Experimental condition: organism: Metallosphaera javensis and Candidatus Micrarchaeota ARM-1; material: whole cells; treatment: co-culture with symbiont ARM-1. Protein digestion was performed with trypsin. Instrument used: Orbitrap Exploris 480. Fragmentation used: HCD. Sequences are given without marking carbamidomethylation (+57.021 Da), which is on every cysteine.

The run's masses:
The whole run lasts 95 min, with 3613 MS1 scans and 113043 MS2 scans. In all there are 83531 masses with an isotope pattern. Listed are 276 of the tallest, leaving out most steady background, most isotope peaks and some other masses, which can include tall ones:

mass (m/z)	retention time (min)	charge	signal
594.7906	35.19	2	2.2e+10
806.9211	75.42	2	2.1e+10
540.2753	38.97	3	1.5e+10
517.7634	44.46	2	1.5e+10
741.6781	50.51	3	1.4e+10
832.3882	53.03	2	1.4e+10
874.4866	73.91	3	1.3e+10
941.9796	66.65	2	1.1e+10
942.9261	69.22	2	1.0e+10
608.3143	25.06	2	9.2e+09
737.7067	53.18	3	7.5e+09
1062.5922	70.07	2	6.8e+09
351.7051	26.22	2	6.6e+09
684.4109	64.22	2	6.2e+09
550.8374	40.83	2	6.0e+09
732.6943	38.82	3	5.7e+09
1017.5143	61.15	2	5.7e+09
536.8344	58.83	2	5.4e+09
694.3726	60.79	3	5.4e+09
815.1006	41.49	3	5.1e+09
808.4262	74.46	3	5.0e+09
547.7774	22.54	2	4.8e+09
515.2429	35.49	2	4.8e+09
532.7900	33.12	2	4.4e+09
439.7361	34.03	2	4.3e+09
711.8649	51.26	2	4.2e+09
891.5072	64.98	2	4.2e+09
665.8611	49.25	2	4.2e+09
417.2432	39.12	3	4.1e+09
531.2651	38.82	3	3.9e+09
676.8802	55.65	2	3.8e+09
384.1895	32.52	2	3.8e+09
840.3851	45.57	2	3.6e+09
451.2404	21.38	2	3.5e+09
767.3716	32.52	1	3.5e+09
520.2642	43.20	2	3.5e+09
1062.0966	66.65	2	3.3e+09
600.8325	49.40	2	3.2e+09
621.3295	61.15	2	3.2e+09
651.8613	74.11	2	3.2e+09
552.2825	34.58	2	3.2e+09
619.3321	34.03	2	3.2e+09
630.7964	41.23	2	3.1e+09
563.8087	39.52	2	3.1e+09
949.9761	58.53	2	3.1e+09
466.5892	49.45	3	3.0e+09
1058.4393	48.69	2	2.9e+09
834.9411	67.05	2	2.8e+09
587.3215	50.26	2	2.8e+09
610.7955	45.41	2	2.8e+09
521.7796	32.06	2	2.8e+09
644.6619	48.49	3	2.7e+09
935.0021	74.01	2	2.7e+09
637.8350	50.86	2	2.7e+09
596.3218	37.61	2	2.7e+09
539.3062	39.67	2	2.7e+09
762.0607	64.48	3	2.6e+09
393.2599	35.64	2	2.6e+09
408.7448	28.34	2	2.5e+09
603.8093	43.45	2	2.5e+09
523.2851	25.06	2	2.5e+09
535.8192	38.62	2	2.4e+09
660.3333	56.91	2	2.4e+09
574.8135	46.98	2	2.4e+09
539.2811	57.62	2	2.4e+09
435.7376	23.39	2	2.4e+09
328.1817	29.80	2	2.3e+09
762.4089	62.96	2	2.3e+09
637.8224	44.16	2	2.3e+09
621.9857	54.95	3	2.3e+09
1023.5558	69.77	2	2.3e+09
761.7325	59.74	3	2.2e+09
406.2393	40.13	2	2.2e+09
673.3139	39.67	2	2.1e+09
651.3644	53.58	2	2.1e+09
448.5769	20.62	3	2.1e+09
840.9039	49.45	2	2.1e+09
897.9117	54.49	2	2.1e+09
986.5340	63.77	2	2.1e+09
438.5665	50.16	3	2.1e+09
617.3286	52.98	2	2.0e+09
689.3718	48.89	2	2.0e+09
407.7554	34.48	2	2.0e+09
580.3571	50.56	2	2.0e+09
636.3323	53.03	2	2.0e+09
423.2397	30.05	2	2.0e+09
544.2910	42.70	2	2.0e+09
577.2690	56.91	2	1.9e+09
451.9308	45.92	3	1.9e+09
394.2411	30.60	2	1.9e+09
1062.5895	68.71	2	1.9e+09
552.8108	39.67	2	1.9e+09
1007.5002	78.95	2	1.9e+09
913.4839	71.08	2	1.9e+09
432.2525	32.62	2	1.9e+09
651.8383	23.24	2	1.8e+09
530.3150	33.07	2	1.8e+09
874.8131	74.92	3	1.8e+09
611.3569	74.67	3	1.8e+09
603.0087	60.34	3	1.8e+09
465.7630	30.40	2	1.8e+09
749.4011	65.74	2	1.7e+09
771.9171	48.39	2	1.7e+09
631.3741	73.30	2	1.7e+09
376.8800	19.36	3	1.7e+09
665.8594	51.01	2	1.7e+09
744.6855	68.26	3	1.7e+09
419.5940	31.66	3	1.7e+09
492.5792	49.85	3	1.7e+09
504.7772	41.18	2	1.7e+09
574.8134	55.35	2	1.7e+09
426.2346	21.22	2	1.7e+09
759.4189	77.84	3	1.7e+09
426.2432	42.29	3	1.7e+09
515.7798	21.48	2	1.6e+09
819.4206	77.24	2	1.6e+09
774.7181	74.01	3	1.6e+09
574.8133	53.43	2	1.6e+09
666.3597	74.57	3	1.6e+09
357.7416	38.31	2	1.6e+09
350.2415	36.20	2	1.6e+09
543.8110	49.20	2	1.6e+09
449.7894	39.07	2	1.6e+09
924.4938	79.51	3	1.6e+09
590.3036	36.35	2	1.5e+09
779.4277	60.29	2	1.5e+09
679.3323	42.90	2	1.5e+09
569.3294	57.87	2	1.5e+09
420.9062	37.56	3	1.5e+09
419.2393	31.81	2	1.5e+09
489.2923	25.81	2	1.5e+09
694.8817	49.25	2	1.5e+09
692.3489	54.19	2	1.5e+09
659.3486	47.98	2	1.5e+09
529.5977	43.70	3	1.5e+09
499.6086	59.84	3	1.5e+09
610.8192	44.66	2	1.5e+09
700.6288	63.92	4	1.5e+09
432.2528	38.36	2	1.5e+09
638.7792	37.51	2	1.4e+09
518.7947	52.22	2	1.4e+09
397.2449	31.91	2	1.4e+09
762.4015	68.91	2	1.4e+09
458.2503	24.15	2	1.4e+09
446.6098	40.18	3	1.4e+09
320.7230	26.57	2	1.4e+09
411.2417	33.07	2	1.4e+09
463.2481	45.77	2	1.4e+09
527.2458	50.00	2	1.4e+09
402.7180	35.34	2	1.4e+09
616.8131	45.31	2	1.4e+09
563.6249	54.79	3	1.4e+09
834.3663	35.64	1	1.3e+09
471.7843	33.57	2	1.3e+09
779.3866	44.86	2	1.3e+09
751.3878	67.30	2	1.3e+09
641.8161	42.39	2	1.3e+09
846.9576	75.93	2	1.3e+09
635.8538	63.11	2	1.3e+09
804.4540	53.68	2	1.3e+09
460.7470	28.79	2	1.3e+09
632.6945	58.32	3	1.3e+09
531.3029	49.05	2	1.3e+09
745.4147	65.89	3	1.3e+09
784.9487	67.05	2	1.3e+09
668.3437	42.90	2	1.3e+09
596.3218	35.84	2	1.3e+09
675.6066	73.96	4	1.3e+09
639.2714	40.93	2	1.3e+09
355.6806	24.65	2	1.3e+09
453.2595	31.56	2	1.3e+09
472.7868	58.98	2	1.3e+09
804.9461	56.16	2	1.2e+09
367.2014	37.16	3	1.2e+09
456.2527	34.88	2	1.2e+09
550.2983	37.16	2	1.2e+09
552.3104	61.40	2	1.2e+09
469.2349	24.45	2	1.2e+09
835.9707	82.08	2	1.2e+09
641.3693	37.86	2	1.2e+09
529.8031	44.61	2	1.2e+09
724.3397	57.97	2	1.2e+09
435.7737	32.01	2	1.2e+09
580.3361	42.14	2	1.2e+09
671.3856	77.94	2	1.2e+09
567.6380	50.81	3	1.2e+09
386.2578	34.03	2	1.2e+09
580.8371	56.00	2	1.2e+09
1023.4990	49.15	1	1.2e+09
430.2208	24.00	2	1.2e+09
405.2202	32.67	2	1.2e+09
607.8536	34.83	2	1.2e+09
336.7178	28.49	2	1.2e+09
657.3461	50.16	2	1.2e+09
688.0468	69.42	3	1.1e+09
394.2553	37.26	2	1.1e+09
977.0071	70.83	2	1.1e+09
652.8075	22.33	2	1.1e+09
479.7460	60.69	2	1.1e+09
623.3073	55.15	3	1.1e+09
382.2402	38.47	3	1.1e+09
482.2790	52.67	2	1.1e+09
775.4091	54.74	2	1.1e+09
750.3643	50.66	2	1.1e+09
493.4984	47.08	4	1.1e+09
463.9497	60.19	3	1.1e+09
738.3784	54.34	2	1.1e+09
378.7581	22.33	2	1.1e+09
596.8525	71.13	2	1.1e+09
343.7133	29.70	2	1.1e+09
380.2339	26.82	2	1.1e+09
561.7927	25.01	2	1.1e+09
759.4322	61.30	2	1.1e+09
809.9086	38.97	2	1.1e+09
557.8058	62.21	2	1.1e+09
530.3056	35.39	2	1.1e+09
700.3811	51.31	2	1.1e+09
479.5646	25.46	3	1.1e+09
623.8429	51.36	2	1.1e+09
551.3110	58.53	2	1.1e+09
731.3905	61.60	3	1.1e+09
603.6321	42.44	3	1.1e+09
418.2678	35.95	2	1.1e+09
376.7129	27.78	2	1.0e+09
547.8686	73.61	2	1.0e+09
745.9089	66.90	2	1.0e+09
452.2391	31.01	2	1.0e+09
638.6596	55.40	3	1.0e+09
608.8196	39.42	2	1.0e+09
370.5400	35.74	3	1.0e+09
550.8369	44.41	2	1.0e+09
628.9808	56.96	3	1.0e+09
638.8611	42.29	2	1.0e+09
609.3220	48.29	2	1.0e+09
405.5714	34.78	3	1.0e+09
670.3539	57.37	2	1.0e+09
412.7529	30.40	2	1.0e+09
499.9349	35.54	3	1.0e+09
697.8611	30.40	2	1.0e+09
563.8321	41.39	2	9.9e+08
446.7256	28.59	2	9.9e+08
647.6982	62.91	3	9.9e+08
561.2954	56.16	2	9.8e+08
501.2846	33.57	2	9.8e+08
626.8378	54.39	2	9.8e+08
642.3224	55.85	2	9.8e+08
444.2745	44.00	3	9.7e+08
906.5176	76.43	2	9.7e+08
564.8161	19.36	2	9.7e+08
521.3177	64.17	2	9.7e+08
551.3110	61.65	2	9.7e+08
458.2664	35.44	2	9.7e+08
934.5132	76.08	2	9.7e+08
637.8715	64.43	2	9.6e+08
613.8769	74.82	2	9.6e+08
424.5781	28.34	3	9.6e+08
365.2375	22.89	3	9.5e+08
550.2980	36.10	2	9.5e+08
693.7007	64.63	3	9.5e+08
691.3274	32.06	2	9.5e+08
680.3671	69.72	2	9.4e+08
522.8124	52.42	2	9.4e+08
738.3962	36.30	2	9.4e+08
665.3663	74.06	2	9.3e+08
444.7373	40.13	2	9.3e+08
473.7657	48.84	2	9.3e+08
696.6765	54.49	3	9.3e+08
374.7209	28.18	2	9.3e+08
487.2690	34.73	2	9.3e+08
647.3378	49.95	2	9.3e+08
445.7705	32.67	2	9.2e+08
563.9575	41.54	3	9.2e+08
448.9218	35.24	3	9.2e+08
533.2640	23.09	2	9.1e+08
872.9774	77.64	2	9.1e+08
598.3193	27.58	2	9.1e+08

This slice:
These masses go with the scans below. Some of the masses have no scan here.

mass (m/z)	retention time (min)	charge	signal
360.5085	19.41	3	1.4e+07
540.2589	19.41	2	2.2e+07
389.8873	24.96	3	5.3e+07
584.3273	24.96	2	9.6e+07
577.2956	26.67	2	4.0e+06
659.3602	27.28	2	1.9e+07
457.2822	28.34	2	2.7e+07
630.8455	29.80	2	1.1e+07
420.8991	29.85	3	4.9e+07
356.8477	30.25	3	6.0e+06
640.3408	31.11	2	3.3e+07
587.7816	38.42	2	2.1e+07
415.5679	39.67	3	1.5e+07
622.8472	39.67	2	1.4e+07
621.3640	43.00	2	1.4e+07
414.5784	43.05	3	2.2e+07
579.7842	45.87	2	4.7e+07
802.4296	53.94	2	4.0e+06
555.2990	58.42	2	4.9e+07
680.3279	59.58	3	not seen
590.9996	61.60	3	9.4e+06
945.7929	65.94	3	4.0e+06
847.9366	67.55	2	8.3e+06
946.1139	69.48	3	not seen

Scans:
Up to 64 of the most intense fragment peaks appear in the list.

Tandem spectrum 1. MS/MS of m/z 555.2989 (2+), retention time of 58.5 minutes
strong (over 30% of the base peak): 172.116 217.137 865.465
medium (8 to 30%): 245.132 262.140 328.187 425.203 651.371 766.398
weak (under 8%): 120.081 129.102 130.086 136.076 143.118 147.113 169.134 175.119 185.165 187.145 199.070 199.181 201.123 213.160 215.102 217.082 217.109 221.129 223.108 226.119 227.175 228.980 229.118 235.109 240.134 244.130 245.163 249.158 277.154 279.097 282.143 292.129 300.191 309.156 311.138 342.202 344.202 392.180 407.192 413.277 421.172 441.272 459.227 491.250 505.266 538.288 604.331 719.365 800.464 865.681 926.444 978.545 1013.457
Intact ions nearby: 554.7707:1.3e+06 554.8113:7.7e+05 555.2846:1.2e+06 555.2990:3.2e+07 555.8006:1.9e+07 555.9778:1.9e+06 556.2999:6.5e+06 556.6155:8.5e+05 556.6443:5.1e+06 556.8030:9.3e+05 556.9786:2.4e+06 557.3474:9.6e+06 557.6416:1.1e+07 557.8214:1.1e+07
Sequence: MIVDLIYDK, 99%
Fragment annotation:
147.113 y1
262.140 y2
425.203 y3
538.288 y4
651.371 y5
766.398 y6
865.465 y7
978.545 y8
245.132 b2
344.202 b3
459.227 b4
129.102 y1-H2O
130.086 y1-NH3
244.130 y2-H2O
407.192 y3-H2O
217.137 a2
185.165 internal IV-CO
199.181 internal LI-CO
201.123 internal DL-CO
213.160 internal IV
215.102 internal VD
227.175 internal LI
229.118 internal DL
249.158 internal IY-CO
277.154 internal IY
279.097 internal YD
328.187 internal IVD
342.202 internal DLI
392.180 internal IYD
441.272 internal IVDL
505.266 internal DLIY
136.076 imm Y

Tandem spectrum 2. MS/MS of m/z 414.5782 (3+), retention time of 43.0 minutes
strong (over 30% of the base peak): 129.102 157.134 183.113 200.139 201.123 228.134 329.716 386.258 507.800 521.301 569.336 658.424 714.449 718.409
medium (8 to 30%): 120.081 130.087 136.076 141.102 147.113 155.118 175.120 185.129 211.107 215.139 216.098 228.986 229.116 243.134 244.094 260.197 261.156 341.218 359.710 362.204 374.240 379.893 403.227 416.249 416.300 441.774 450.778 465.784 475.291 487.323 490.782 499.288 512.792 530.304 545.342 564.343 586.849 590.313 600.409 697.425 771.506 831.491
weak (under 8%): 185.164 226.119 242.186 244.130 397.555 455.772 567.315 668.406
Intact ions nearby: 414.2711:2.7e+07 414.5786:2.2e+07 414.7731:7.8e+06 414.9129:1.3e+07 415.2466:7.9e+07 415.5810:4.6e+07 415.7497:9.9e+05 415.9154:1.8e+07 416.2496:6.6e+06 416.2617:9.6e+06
Sequence: NLNEILEK(me)VR, 85%
Fragment annotation:
175.120 y1
416.300 y3
545.342 y4
658.424 y5
329.716 y5²⁺
771.506 y6
386.258 y6²⁺
450.778 y7²⁺
507.800 y8²⁺
564.343 y9²⁺
228.134 b2
441.774 y7-H2O²⁺
499.288 y8-NH3²⁺
211.107 b2-NH3
200.139 a2

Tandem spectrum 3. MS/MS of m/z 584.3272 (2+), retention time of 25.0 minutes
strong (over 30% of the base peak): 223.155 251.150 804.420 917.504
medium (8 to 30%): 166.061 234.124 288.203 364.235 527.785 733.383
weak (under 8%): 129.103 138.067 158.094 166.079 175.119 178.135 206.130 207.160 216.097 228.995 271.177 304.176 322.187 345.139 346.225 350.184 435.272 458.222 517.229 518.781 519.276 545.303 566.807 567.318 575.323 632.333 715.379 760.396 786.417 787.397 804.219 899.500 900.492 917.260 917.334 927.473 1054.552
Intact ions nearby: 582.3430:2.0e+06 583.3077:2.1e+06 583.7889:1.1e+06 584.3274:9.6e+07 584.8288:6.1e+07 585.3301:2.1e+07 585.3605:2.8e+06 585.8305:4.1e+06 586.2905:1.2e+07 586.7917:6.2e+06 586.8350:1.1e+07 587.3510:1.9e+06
Sequence: LHIATSQEIR, 99%
Fragment annotation:
175.119 y1
288.203 y2
545.303 y4
632.333 y5
733.383 y6
804.420 y7
917.504 y8
527.785 y9²⁺
251.150 b2
364.235 b3
435.272 b4
158.094 y1-NH3
271.177 y2-NH3
715.379 y6-H2O
786.417 y7-H2O
787.397 y7-NH3
899.500 y8-H2O
518.781 y9-H2O²⁺
519.276 y9-NH3²⁺
346.225 b3-H2O
223.155 a2
575.323 p-H2O²⁺
216.097 internal SQ
322.187 internal HIA
345.139 internal SQE
458.222 internal SQEI

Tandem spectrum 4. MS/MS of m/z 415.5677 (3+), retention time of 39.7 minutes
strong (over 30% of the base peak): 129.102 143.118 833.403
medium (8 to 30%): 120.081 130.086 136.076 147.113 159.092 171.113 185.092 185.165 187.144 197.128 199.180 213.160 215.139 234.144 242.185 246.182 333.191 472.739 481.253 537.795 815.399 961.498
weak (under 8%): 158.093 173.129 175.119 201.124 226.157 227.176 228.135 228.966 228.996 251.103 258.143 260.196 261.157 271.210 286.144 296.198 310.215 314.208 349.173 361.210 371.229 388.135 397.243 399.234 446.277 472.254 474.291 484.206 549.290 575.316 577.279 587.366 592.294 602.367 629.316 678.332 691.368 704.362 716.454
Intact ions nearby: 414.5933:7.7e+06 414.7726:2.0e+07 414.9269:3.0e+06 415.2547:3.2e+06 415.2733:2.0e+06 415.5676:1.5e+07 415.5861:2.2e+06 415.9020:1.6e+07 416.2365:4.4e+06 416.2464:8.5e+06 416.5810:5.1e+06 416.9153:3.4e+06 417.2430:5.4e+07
Sequence: GLIKEEELWK, 99%
Fragment annotation:
147.113 y1
333.191 y2
446.277 y3
575.316 y4
704.362 y5
833.403 y6
961.498 y7
481.253 y7²⁺
537.795 y8²⁺
171.113 b2
129.102 y1-H2O
130.086 y1-NH3
815.399 y6-H2O
472.739 y7-NH3²⁺
143.118 a2
199.180 internal LI-CO
227.176 internal LI
242.185 internal IK
258.143 internal KE
371.229 internal IKE
388.135 internal EEE
159.092 imm W

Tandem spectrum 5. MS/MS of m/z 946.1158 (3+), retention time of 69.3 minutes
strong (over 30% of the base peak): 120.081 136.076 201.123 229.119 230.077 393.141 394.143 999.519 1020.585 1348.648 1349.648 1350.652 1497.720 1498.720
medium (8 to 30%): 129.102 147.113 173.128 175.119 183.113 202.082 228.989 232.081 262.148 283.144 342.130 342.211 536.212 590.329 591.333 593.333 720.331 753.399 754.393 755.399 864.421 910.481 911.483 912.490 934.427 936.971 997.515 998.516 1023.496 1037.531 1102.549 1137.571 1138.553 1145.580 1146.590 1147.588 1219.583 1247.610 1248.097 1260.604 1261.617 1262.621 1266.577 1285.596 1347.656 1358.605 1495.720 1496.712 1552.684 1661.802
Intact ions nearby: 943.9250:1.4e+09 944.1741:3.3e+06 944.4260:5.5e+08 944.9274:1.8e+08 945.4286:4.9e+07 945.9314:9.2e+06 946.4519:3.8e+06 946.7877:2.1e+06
Sequence: EVIANTVELTVN(deam)GHGYDGFVALGGCDK, 65%; EVIAN(deam)TVELTVNGHGYDGFVALGGCDK, 5%
The peaks do not settle the modification site.
Fragment annotation, taking the likeliest candidate:
147.113 y1
536.212 y5
720.331 y7
1023.496 y10
1358.605 y13
1552.684 y15
934.427 y18²⁺
1248.097 y24²⁺
229.119 b2
129.102 y1-H2O
201.123 a2
393.141 internal GYDG
120.081 imm F
136.076 imm Y

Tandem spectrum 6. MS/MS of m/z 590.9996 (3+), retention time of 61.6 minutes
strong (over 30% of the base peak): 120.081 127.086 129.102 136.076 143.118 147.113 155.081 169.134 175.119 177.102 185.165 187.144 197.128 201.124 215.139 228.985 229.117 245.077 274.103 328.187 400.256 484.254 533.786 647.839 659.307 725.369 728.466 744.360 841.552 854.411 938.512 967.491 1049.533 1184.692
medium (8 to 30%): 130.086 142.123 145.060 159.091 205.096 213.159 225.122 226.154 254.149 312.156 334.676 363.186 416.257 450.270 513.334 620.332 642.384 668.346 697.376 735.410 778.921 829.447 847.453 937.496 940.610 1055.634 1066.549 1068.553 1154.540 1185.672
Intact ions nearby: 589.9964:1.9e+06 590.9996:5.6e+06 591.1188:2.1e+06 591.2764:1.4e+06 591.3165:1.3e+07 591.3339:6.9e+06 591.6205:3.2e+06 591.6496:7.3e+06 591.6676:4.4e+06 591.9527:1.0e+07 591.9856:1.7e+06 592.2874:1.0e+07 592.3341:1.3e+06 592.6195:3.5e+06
Sequence: unidentified

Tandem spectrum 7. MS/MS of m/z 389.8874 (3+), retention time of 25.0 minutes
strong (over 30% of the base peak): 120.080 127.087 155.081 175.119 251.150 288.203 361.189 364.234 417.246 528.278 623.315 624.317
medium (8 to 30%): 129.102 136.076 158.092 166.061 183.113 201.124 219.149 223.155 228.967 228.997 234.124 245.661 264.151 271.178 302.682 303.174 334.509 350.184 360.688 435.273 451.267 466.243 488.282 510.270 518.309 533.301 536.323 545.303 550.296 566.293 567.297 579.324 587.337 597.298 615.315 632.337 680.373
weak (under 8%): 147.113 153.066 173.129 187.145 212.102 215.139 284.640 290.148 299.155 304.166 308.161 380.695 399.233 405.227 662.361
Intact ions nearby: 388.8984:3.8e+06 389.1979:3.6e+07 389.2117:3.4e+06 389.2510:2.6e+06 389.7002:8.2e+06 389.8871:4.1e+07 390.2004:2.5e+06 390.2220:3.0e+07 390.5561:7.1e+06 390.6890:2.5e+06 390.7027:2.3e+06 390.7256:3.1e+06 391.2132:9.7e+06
Same neutral mass as scan 3, at another charge and at about the same time. The peaks in common include that scan's b2, b3, b4, y1, y2, y4 and y5.
Sequence: LHIATSQEIR, 99%
Fragment annotation:
175.119 y1
288.203 y2
417.246 y3
545.303 y4
632.337 y5
251.150 b2
364.234 b3
435.273 b4
536.323 b5
158.092 y1-NH3
271.178 y2-NH3
399.233 y3-H2O
528.278 y4-NH3
264.151 y4-H2O²⁺
615.315 y5-NH3
308.161 y5-NH3²⁺
518.309 b5-H2O
303.174 b6-H2O²⁺
223.155 a2

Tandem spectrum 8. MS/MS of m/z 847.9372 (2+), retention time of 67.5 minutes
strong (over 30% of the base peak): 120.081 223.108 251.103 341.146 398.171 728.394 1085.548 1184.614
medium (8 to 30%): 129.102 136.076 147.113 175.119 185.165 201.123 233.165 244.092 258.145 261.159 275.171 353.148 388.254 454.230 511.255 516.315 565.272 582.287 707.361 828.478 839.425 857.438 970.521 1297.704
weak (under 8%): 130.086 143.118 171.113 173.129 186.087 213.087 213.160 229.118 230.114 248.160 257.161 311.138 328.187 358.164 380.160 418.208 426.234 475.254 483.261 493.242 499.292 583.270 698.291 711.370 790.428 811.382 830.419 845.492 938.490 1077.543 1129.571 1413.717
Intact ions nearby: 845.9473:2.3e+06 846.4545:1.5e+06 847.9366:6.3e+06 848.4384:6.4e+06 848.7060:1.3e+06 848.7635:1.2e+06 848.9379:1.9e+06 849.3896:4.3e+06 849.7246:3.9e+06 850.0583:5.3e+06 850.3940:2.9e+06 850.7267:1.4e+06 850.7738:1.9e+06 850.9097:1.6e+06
Sequence: SYFLVDLEPDQIQK, 99%
Fragment annotation:
147.113 y1
275.171 y2
388.254 y3
516.315 y4
728.394 y6
857.438 y7
970.521 y8
1085.548 y9
1184.614 y10
1297.704 y11
251.103 b2
398.171 b3
511.255 b4
129.102 y1-H2O
130.086 y1-NH3
257.161 y2-H2O
258.145 y2-NH3
499.292 y4-NH3
711.370 y6-NH3
380.160 b3-H2O
493.242 b4-H2O
223.108 a2
483.261 a4
839.425 p-NH3²⁺
185.165 internal LV-CO
201.123 internal DL-CO
213.087 internal PD
213.160 internal LV
229.118 internal DL
233.165 internal FL-CO
244.092 internal DQ
261.159 internal FL
311.138 internal YF
328.187 internal LVD
341.146 internal PDQ
454.230 internal PDQI
475.254 internal FLVD
582.287 internal PDQIQ
120.081 imm F
136.076 imm Y

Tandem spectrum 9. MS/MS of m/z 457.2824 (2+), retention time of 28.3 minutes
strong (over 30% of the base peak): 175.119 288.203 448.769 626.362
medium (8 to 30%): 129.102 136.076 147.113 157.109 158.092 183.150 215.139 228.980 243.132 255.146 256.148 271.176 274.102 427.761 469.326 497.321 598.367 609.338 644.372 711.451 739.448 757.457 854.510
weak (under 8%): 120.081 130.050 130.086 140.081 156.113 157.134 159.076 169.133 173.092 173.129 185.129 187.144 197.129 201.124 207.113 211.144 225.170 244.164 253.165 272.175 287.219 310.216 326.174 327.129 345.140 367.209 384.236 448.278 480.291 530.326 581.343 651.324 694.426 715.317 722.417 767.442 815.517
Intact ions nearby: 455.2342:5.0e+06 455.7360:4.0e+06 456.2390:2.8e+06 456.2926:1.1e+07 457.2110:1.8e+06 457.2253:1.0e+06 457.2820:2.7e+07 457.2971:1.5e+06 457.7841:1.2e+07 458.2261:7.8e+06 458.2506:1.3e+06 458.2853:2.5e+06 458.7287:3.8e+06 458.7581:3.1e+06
Sequence: RLNLELR, 99%
Fragment annotation:
175.119 y1
288.203 y2
530.326 y4
644.372 y5
757.457 y6
384.236 b3
497.321 b4
626.362 b5
739.448 b6
157.109 y1-H2O
158.092 y1-NH3
271.176 y2-NH3
253.165 b2-NH3
367.209 b3-NH3
480.291 b4-NH3
609.338 b5-NH3
722.417 b6-NH3
469.326 a4
598.367 a5
711.451 a6
448.278 p-H2O²⁺
448.769 p-NH3²⁺
215.139 internal LE-CO
243.132 internal LE

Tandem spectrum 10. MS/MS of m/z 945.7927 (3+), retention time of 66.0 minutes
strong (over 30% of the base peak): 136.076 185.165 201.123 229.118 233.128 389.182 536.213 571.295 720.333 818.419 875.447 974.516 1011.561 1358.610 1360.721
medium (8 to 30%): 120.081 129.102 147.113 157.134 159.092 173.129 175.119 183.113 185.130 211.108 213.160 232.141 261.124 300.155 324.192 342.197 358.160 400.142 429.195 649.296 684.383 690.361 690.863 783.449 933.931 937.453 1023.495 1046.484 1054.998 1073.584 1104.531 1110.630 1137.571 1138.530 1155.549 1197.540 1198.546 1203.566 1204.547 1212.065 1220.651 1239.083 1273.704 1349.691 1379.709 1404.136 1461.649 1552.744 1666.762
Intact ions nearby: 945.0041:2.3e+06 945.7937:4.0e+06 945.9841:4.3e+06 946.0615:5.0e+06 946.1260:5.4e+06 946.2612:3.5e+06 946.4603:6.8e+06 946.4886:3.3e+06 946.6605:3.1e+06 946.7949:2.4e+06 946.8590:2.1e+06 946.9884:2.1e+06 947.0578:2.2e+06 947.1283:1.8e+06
Sequence: EVIANTVELTVNGHGYDGFVALGGCDK, 99%
Fragment annotation:
147.113 y1
536.213 y5
649.296 y6
720.333 y7
1023.495 y10
1138.530 y11
1358.610 y13
933.931 y18²⁺
1054.998 y20²⁺
1104.531 y21²⁺
1212.065 y23²⁺
229.118 b2
342.197 b3
129.102 y1-H2O
1046.484 y20-NH3²⁺
1203.566 y23-NH3²⁺
1239.083 y24-NH3²⁺
211.108 b2-H2O
324.192 b3-H2O
201.123 a2
120.081 imm F
136.076 imm Y

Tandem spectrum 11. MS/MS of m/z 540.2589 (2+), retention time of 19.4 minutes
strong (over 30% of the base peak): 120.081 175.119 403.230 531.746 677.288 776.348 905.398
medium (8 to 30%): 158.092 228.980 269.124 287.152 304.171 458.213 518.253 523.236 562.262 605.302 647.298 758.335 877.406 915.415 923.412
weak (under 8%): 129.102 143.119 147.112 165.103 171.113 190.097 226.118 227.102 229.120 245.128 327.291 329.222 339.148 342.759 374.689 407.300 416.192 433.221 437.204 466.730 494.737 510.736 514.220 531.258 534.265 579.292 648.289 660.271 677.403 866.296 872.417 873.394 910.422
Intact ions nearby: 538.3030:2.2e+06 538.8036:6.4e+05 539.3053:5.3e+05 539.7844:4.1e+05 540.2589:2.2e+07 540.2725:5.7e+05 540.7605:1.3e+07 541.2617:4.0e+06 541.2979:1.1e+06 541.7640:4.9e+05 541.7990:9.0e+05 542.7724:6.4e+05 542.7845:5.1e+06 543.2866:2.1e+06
Sequence: FREEDVER, 99%
Fragment annotation:
175.119 y1
403.230 y3
518.253 y4
647.298 y5
466.730 y7²⁺
433.221 b3
562.262 b4
677.288 b5
339.148 b5²⁺
776.348 b6
905.398 b7
158.092 y1-NH3
915.415 y7-NH3
458.213 y7-NH3²⁺
287.152 b2-NH3
416.192 b3-NH3
534.265 a4
877.406 a7
531.258 p-H2O²⁺
531.746 p-NH3²⁺
229.120 internal VE
120.081 imm F

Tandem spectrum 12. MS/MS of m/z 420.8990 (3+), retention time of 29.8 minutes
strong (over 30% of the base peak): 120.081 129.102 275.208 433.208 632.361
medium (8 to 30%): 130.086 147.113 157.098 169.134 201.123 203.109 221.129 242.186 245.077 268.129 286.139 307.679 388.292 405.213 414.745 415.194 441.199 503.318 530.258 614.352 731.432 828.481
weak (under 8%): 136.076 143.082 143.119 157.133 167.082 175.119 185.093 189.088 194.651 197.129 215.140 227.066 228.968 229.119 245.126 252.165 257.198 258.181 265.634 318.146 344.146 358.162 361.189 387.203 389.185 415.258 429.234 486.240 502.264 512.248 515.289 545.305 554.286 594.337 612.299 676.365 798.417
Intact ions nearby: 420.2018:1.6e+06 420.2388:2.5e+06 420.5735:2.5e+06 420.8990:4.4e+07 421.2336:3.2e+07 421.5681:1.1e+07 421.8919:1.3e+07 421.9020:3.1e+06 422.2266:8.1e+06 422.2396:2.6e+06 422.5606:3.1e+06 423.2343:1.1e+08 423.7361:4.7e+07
Sequence: PSTFPVEDIKK, 99%
Fragment annotation:
147.113 y1
275.208 y2
388.292 y3
194.651 y3²⁺
503.318 y4
252.165 y4²⁺
632.361 y5
731.432 y6
828.481 y7
414.745 y7²⁺
185.093 b2
286.139 b3
433.208 b4
530.258 b5
129.102 y1-H2O
130.086 y1-NH3
257.198 y2-H2O
258.181 y2-NH3
614.352 y5-H2O
307.679 y5-H2O²⁺
167.082 b2-H2O
268.129 b3-H2O
415.194 b4-H2O
512.248 b5-H2O
157.098 a2
405.213 a4
502.264 a5
169.134 internal PV-CO
189.088 internal ST
197.129 internal PV
201.123 internal VE-CO
227.066 internal ED-H2O
229.119 internal VE
242.186 internal IK
245.077 internal ED
245.126 internal FP
344.146 internal VED
358.162 internal EDI
441.199 internal PVED
554.286 internal PVEDI
120.081 imm F

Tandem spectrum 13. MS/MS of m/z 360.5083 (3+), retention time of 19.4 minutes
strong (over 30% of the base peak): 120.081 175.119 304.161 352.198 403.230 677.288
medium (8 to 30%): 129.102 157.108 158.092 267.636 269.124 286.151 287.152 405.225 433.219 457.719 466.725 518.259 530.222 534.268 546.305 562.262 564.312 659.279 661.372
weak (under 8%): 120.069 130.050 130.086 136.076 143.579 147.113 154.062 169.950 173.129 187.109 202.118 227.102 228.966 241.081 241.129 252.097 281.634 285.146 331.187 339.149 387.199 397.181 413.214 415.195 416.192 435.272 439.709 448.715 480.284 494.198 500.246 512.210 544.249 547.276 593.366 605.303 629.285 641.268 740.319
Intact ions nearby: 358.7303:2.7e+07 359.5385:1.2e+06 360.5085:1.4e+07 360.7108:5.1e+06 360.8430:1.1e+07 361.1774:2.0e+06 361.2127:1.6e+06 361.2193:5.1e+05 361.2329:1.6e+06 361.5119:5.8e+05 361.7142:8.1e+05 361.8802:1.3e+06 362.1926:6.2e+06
Same neutral mass as scan 11, in a different charge state and at about the same time. Shared peaks include scan 11's b3, b4, b5, b5²⁺, y1, y3, y4 and y7²⁺.
Sequence: FREEDVER, 99%
Fragment annotation:
175.119 y1
304.161 y2
403.230 y3
202.118 y3²⁺
518.259 y4
466.725 y7²⁺
433.219 b3
562.262 b4
281.634 b4²⁺
677.288 b5
339.149 b5²⁺
157.108 y1-H2O
158.092 y1-NH3
286.151 y2-H2O
143.579 y2-H2O²⁺
500.246 y4-H2O
629.285 y5-H2O
457.719 y7-H2O²⁺
287.152 b2-NH3
416.192 b3-NH3
544.249 b4-H2O
659.279 b5-H2O
405.225 a3
534.268 a4
397.181 internal REE-H2O
415.195 internal REE
530.222 internal REED
120.081 imm F

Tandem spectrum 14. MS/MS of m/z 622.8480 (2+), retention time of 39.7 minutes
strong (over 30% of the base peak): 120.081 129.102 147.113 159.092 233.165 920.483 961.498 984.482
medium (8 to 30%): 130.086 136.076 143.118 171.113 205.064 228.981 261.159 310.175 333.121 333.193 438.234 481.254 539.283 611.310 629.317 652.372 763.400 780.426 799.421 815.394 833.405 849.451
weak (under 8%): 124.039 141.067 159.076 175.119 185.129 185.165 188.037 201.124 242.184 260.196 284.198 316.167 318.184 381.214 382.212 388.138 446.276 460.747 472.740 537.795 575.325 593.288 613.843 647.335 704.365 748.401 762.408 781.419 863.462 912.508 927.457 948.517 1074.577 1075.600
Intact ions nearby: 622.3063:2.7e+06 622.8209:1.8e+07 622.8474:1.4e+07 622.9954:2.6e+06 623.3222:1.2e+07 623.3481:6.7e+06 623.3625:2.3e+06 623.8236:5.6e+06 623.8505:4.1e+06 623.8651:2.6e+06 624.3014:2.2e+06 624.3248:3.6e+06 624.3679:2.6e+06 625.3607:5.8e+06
Same neutral mass as scan 4, in a different charge state and at about the same time. Shared peaks include that scan's y2, y3, y4, y5, y6, y7, y7²⁺ and y8²⁺.
Sequence: GLIKEEELWK, 99%
Fragment annotation:
147.113 y1
333.193 y2
446.276 y3
575.325 y4
704.365 y5
833.405 y6
961.498 y7
481.254 y7²⁺
1074.577 y8
537.795 y8²⁺
171.113 b2
284.198 b3
799.421 b7
912.508 b8
129.102 y1-H2O
130.086 y1-NH3
316.167 y2-NH3
815.394 y6-H2O
472.740 y7-NH3²⁺
652.372 b6-H2O
143.118 a2
613.843 p-H2O²⁺
388.138 internal EEE
159.092 imm W

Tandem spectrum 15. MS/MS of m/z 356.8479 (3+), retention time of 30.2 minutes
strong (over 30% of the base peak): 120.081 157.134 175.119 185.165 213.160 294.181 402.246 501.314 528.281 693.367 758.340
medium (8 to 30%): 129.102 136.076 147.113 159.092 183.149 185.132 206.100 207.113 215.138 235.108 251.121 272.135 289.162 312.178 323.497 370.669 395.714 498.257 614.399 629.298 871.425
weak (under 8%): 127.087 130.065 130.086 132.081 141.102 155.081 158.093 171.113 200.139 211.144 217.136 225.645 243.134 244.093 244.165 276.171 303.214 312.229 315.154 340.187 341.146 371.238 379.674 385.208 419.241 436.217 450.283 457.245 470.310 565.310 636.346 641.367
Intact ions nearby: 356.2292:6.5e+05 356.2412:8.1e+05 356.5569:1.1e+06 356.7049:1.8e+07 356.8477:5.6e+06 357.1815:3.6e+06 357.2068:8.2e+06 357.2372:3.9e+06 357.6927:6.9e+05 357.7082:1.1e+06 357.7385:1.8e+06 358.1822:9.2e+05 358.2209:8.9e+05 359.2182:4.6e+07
Sequence: MFPGADFKR, 99%
Fragment annotation:
175.119 y1
303.214 y2
450.283 y3
225.645 y3²⁺
565.310 y4
636.346 y5
693.367 y6
395.714 y7²⁺
158.093 y1-NH3
251.121 a2
120.081 imm F

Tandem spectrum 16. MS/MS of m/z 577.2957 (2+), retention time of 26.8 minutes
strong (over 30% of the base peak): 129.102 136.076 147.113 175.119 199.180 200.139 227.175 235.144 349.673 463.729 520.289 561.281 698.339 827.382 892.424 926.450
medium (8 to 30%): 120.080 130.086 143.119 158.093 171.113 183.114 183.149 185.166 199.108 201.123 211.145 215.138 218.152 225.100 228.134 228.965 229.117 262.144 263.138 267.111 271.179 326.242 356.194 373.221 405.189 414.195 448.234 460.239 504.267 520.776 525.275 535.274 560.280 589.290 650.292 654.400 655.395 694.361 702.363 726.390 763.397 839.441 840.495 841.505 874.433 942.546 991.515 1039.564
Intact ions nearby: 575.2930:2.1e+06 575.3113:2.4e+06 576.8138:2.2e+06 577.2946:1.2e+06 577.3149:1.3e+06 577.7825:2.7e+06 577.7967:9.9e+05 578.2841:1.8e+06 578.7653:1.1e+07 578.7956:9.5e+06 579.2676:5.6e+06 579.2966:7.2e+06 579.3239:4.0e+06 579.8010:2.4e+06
Sequence: NISHLEPTDK, 99%
Fragment annotation:
147.113 y1
262.144 y2
460.239 y4
589.290 y5
702.363 y6
839.441 y7
926.450 y8
463.729 y8²⁺
228.134 b2
694.361 b6
129.102 y1-H2O
130.086 y1-NH3
874.433 b8-H2O
200.139 a2

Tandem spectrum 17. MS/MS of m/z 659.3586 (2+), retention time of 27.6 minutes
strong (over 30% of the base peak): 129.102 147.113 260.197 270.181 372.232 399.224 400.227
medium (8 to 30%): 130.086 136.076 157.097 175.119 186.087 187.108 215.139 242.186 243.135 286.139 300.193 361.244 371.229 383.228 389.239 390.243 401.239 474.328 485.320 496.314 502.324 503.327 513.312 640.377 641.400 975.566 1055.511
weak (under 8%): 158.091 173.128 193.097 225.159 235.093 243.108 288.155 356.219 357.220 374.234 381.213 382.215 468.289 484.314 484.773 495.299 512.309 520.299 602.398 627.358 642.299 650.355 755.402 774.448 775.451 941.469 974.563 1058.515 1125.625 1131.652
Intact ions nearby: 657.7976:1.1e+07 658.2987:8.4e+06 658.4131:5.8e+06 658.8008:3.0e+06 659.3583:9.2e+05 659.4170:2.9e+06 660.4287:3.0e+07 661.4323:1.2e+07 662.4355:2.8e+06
Sequence: not identified

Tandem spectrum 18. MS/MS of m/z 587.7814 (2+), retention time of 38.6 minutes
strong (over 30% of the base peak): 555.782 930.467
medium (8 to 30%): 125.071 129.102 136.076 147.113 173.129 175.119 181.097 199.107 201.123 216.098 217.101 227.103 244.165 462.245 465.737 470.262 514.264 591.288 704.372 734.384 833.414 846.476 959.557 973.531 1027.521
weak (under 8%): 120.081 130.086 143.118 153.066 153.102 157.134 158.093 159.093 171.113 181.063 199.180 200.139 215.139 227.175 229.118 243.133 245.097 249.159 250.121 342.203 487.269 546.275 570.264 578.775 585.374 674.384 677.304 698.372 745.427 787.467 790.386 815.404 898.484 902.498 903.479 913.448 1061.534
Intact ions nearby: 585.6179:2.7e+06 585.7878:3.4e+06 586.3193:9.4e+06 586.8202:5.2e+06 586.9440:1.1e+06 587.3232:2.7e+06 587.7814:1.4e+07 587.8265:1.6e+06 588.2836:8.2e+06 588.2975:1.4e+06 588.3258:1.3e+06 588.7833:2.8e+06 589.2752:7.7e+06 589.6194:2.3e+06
Sequence: M(ox)PPELETWR, 99%
Fragment annotation:
175.119 y1
462.245 y3
591.288 y4
704.372 y5
833.414 y6
930.467 y7
465.737 y7²⁺
1027.521 y8
514.264 y8²⁺
245.097 b2
158.093 y1-NH3
815.404 y6-H2O
913.448 y7-NH3
181.097 b2-CH4SO
217.101 a2
555.782 p-CH4SO²⁺
578.775 p-H2O²⁺
199.107 internal PE-CO
215.139 internal EL-CO
227.103 internal PE
243.133 internal EL
159.093 imm W

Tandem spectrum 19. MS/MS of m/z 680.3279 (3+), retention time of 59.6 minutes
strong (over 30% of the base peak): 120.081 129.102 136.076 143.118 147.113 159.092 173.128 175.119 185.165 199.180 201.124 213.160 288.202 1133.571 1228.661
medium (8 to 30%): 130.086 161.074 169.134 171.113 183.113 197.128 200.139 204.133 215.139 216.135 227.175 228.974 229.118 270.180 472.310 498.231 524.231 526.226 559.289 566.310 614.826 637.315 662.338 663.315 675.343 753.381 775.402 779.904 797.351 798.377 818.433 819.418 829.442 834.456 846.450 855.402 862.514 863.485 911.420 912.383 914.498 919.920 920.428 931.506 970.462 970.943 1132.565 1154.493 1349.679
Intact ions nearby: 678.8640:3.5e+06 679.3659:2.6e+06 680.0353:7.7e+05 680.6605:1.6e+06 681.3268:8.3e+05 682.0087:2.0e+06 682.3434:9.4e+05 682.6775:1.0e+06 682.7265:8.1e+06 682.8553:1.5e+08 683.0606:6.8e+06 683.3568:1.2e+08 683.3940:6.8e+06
Sequence: VTENGEK(me)LLEDCLSMMR, 65%; VTENGE(me)KLLEDCLSMMR, 20%
The peaks do not settle the modification site.
Fragment annotation, taking the likeliest candidate:
175.119 y1
524.231 y4
637.315 y5
797.351 y6
912.383 y7
1154.493 y9
798.377 y13²⁺
855.402 y14²⁺
919.920 y15²⁺
970.462 y16²⁺
201.124 b2
911.420 y15-NH3²⁺
183.113 b2-H2O
173.128 a2
920.428 y15²⁺ M+1

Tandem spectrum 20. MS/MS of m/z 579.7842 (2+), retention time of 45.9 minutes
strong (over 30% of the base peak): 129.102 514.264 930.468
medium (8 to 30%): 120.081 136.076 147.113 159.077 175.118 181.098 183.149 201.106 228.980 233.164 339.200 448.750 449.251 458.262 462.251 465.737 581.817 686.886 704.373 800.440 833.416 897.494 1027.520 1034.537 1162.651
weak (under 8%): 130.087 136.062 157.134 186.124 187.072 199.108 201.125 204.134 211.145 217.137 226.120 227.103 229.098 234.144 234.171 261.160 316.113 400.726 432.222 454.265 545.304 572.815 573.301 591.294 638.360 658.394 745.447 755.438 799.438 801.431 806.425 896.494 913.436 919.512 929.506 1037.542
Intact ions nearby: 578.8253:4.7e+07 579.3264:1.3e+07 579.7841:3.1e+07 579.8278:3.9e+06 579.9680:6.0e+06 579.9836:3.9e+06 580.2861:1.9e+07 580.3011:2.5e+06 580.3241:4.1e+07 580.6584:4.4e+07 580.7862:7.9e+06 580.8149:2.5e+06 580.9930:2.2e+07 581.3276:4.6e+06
Against scan 18, this peptide measures about 15.99 Da lighter. Shared peaks include that scan's y3, y4, y5, y6, y7, y7²⁺, y8 and y8²⁺. Shifted by that mass: that scan's b2 to 229.098.
Sequence: MPPELETWR, 99%
Fragment annotation:
175.118 y1
462.251 y3
591.294 y4
704.373 y5
833.416 y6
930.468 y7
465.737 y7²⁺
1027.520 y8
514.264 y8²⁺
229.098 b2
913.436 y7-NH3
201.106 a2

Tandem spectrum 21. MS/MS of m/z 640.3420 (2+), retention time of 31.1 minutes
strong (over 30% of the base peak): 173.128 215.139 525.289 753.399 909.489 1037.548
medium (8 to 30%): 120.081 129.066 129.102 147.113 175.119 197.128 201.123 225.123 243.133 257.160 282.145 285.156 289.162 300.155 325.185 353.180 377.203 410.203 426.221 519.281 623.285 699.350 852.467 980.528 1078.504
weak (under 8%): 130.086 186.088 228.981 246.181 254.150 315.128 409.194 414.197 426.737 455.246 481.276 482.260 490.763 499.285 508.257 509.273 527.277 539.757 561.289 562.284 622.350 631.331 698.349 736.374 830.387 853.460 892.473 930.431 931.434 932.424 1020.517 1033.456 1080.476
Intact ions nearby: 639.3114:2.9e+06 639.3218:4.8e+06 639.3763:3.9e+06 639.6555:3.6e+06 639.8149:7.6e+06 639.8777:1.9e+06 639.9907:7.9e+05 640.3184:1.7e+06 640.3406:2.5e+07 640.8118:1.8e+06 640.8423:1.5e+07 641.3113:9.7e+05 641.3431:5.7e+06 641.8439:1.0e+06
Sequence: unassigned

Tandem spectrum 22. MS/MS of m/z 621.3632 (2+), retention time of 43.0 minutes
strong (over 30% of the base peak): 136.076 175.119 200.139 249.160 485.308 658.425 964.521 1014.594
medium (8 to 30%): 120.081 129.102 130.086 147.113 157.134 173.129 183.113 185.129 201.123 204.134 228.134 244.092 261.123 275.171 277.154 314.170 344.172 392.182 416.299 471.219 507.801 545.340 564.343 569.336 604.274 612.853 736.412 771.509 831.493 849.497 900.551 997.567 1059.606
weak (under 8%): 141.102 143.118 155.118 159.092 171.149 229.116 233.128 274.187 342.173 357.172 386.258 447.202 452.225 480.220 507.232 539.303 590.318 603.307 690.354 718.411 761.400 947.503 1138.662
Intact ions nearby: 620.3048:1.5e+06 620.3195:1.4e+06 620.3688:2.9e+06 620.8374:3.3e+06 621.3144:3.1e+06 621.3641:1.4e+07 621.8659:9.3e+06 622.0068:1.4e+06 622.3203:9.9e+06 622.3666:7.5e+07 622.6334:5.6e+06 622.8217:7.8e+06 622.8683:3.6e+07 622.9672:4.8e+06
The same neutral mass as scan 2, in a different charge state and at about the same time. The peaks in common include scan 2's y1, y3, y4, y5, y6, y6²⁺, y8²⁺ and y9²⁺.
Sequence: NLNEILEK(me)VR, 90%
Fragment annotation:
175.119 y1
274.187 y2
416.299 y3
545.340 y4
658.425 y5
771.509 y6
386.258 y6²⁺
900.551 y7
1014.594 y8
507.801 y8²⁺
564.343 y9²⁺
228.134 b2
342.173 b3
471.219 b4
997.567 y8-NH3
200.139 a2
612.853 p-NH3²⁺

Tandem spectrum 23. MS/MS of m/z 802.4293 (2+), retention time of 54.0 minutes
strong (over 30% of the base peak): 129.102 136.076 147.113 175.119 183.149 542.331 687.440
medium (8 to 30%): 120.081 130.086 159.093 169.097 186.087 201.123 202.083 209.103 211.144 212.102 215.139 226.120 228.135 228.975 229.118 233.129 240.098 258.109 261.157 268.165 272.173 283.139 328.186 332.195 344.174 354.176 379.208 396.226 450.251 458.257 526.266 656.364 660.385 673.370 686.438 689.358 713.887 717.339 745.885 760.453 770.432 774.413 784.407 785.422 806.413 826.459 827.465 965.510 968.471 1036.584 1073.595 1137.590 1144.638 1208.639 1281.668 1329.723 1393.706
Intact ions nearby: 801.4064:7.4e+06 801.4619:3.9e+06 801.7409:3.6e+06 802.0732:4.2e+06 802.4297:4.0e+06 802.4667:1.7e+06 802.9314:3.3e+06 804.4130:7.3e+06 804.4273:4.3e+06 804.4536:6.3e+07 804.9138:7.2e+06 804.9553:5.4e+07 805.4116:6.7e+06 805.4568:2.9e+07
Sequence: LPGGAATAYLM(ox)PLANK, 99%
Fragment annotation:
147.113 y1
261.157 y2
332.195 y3
542.331 y5
689.358 y6
965.510 y8
1137.590 y10
1208.639 y11
1393.706 y14
745.885 y15²⁺
211.144 b2
268.165 b3
396.226 b5
129.102 y1-H2O
130.086 y1-NH3
785.422 y7-NH3
1073.595 y10-CH4SO
1144.638 y11-CH4SO
1329.723 y14-CH4SO
713.887 y15-CH4SO²⁺
784.407 b9-H2O
183.149 a2
770.432 p-CH4SO²⁺
186.087 internal GGA
212.102 internal PGG
283.139 internal PGGA
354.176 internal PGGAA
136.076 imm Y

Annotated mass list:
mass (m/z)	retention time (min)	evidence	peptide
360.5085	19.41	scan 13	FREEDVER
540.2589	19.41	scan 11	FREEDVER
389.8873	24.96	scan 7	LHIATSQEIR
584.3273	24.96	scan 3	LHIATSQEIR
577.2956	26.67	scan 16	NISHLEPTDK
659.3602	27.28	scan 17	unlabelled
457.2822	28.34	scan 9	RLNLELR
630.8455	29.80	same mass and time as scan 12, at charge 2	PSTFPVEDIKK
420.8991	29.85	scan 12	PSTFPVEDIKK
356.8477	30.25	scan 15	MFPGADFKR
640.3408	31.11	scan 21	unlabelled
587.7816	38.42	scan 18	M(ox)PPELETWR
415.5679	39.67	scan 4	GLIKEEELWK
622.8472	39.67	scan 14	GLIKEEELWK
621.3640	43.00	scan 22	NLNEILEK(me)VR
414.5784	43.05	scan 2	NLNEILEK(me)VR
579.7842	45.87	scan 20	MPPELETWR
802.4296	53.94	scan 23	LPGGAATAYLM(ox)PLANK
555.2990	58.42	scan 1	MIVDLIYDK
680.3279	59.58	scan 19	VTENGEK(me)LLEDCLSMMR (site uncertain)
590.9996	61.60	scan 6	unlabelled
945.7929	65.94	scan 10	EVIANTVELTVNGHGYDGFVALGGCDK
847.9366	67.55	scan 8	SYFLVDLEPDQIQK
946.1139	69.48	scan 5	EVIANTVELTVN(deam)GHGYDGFVALGGCDK (uncertain)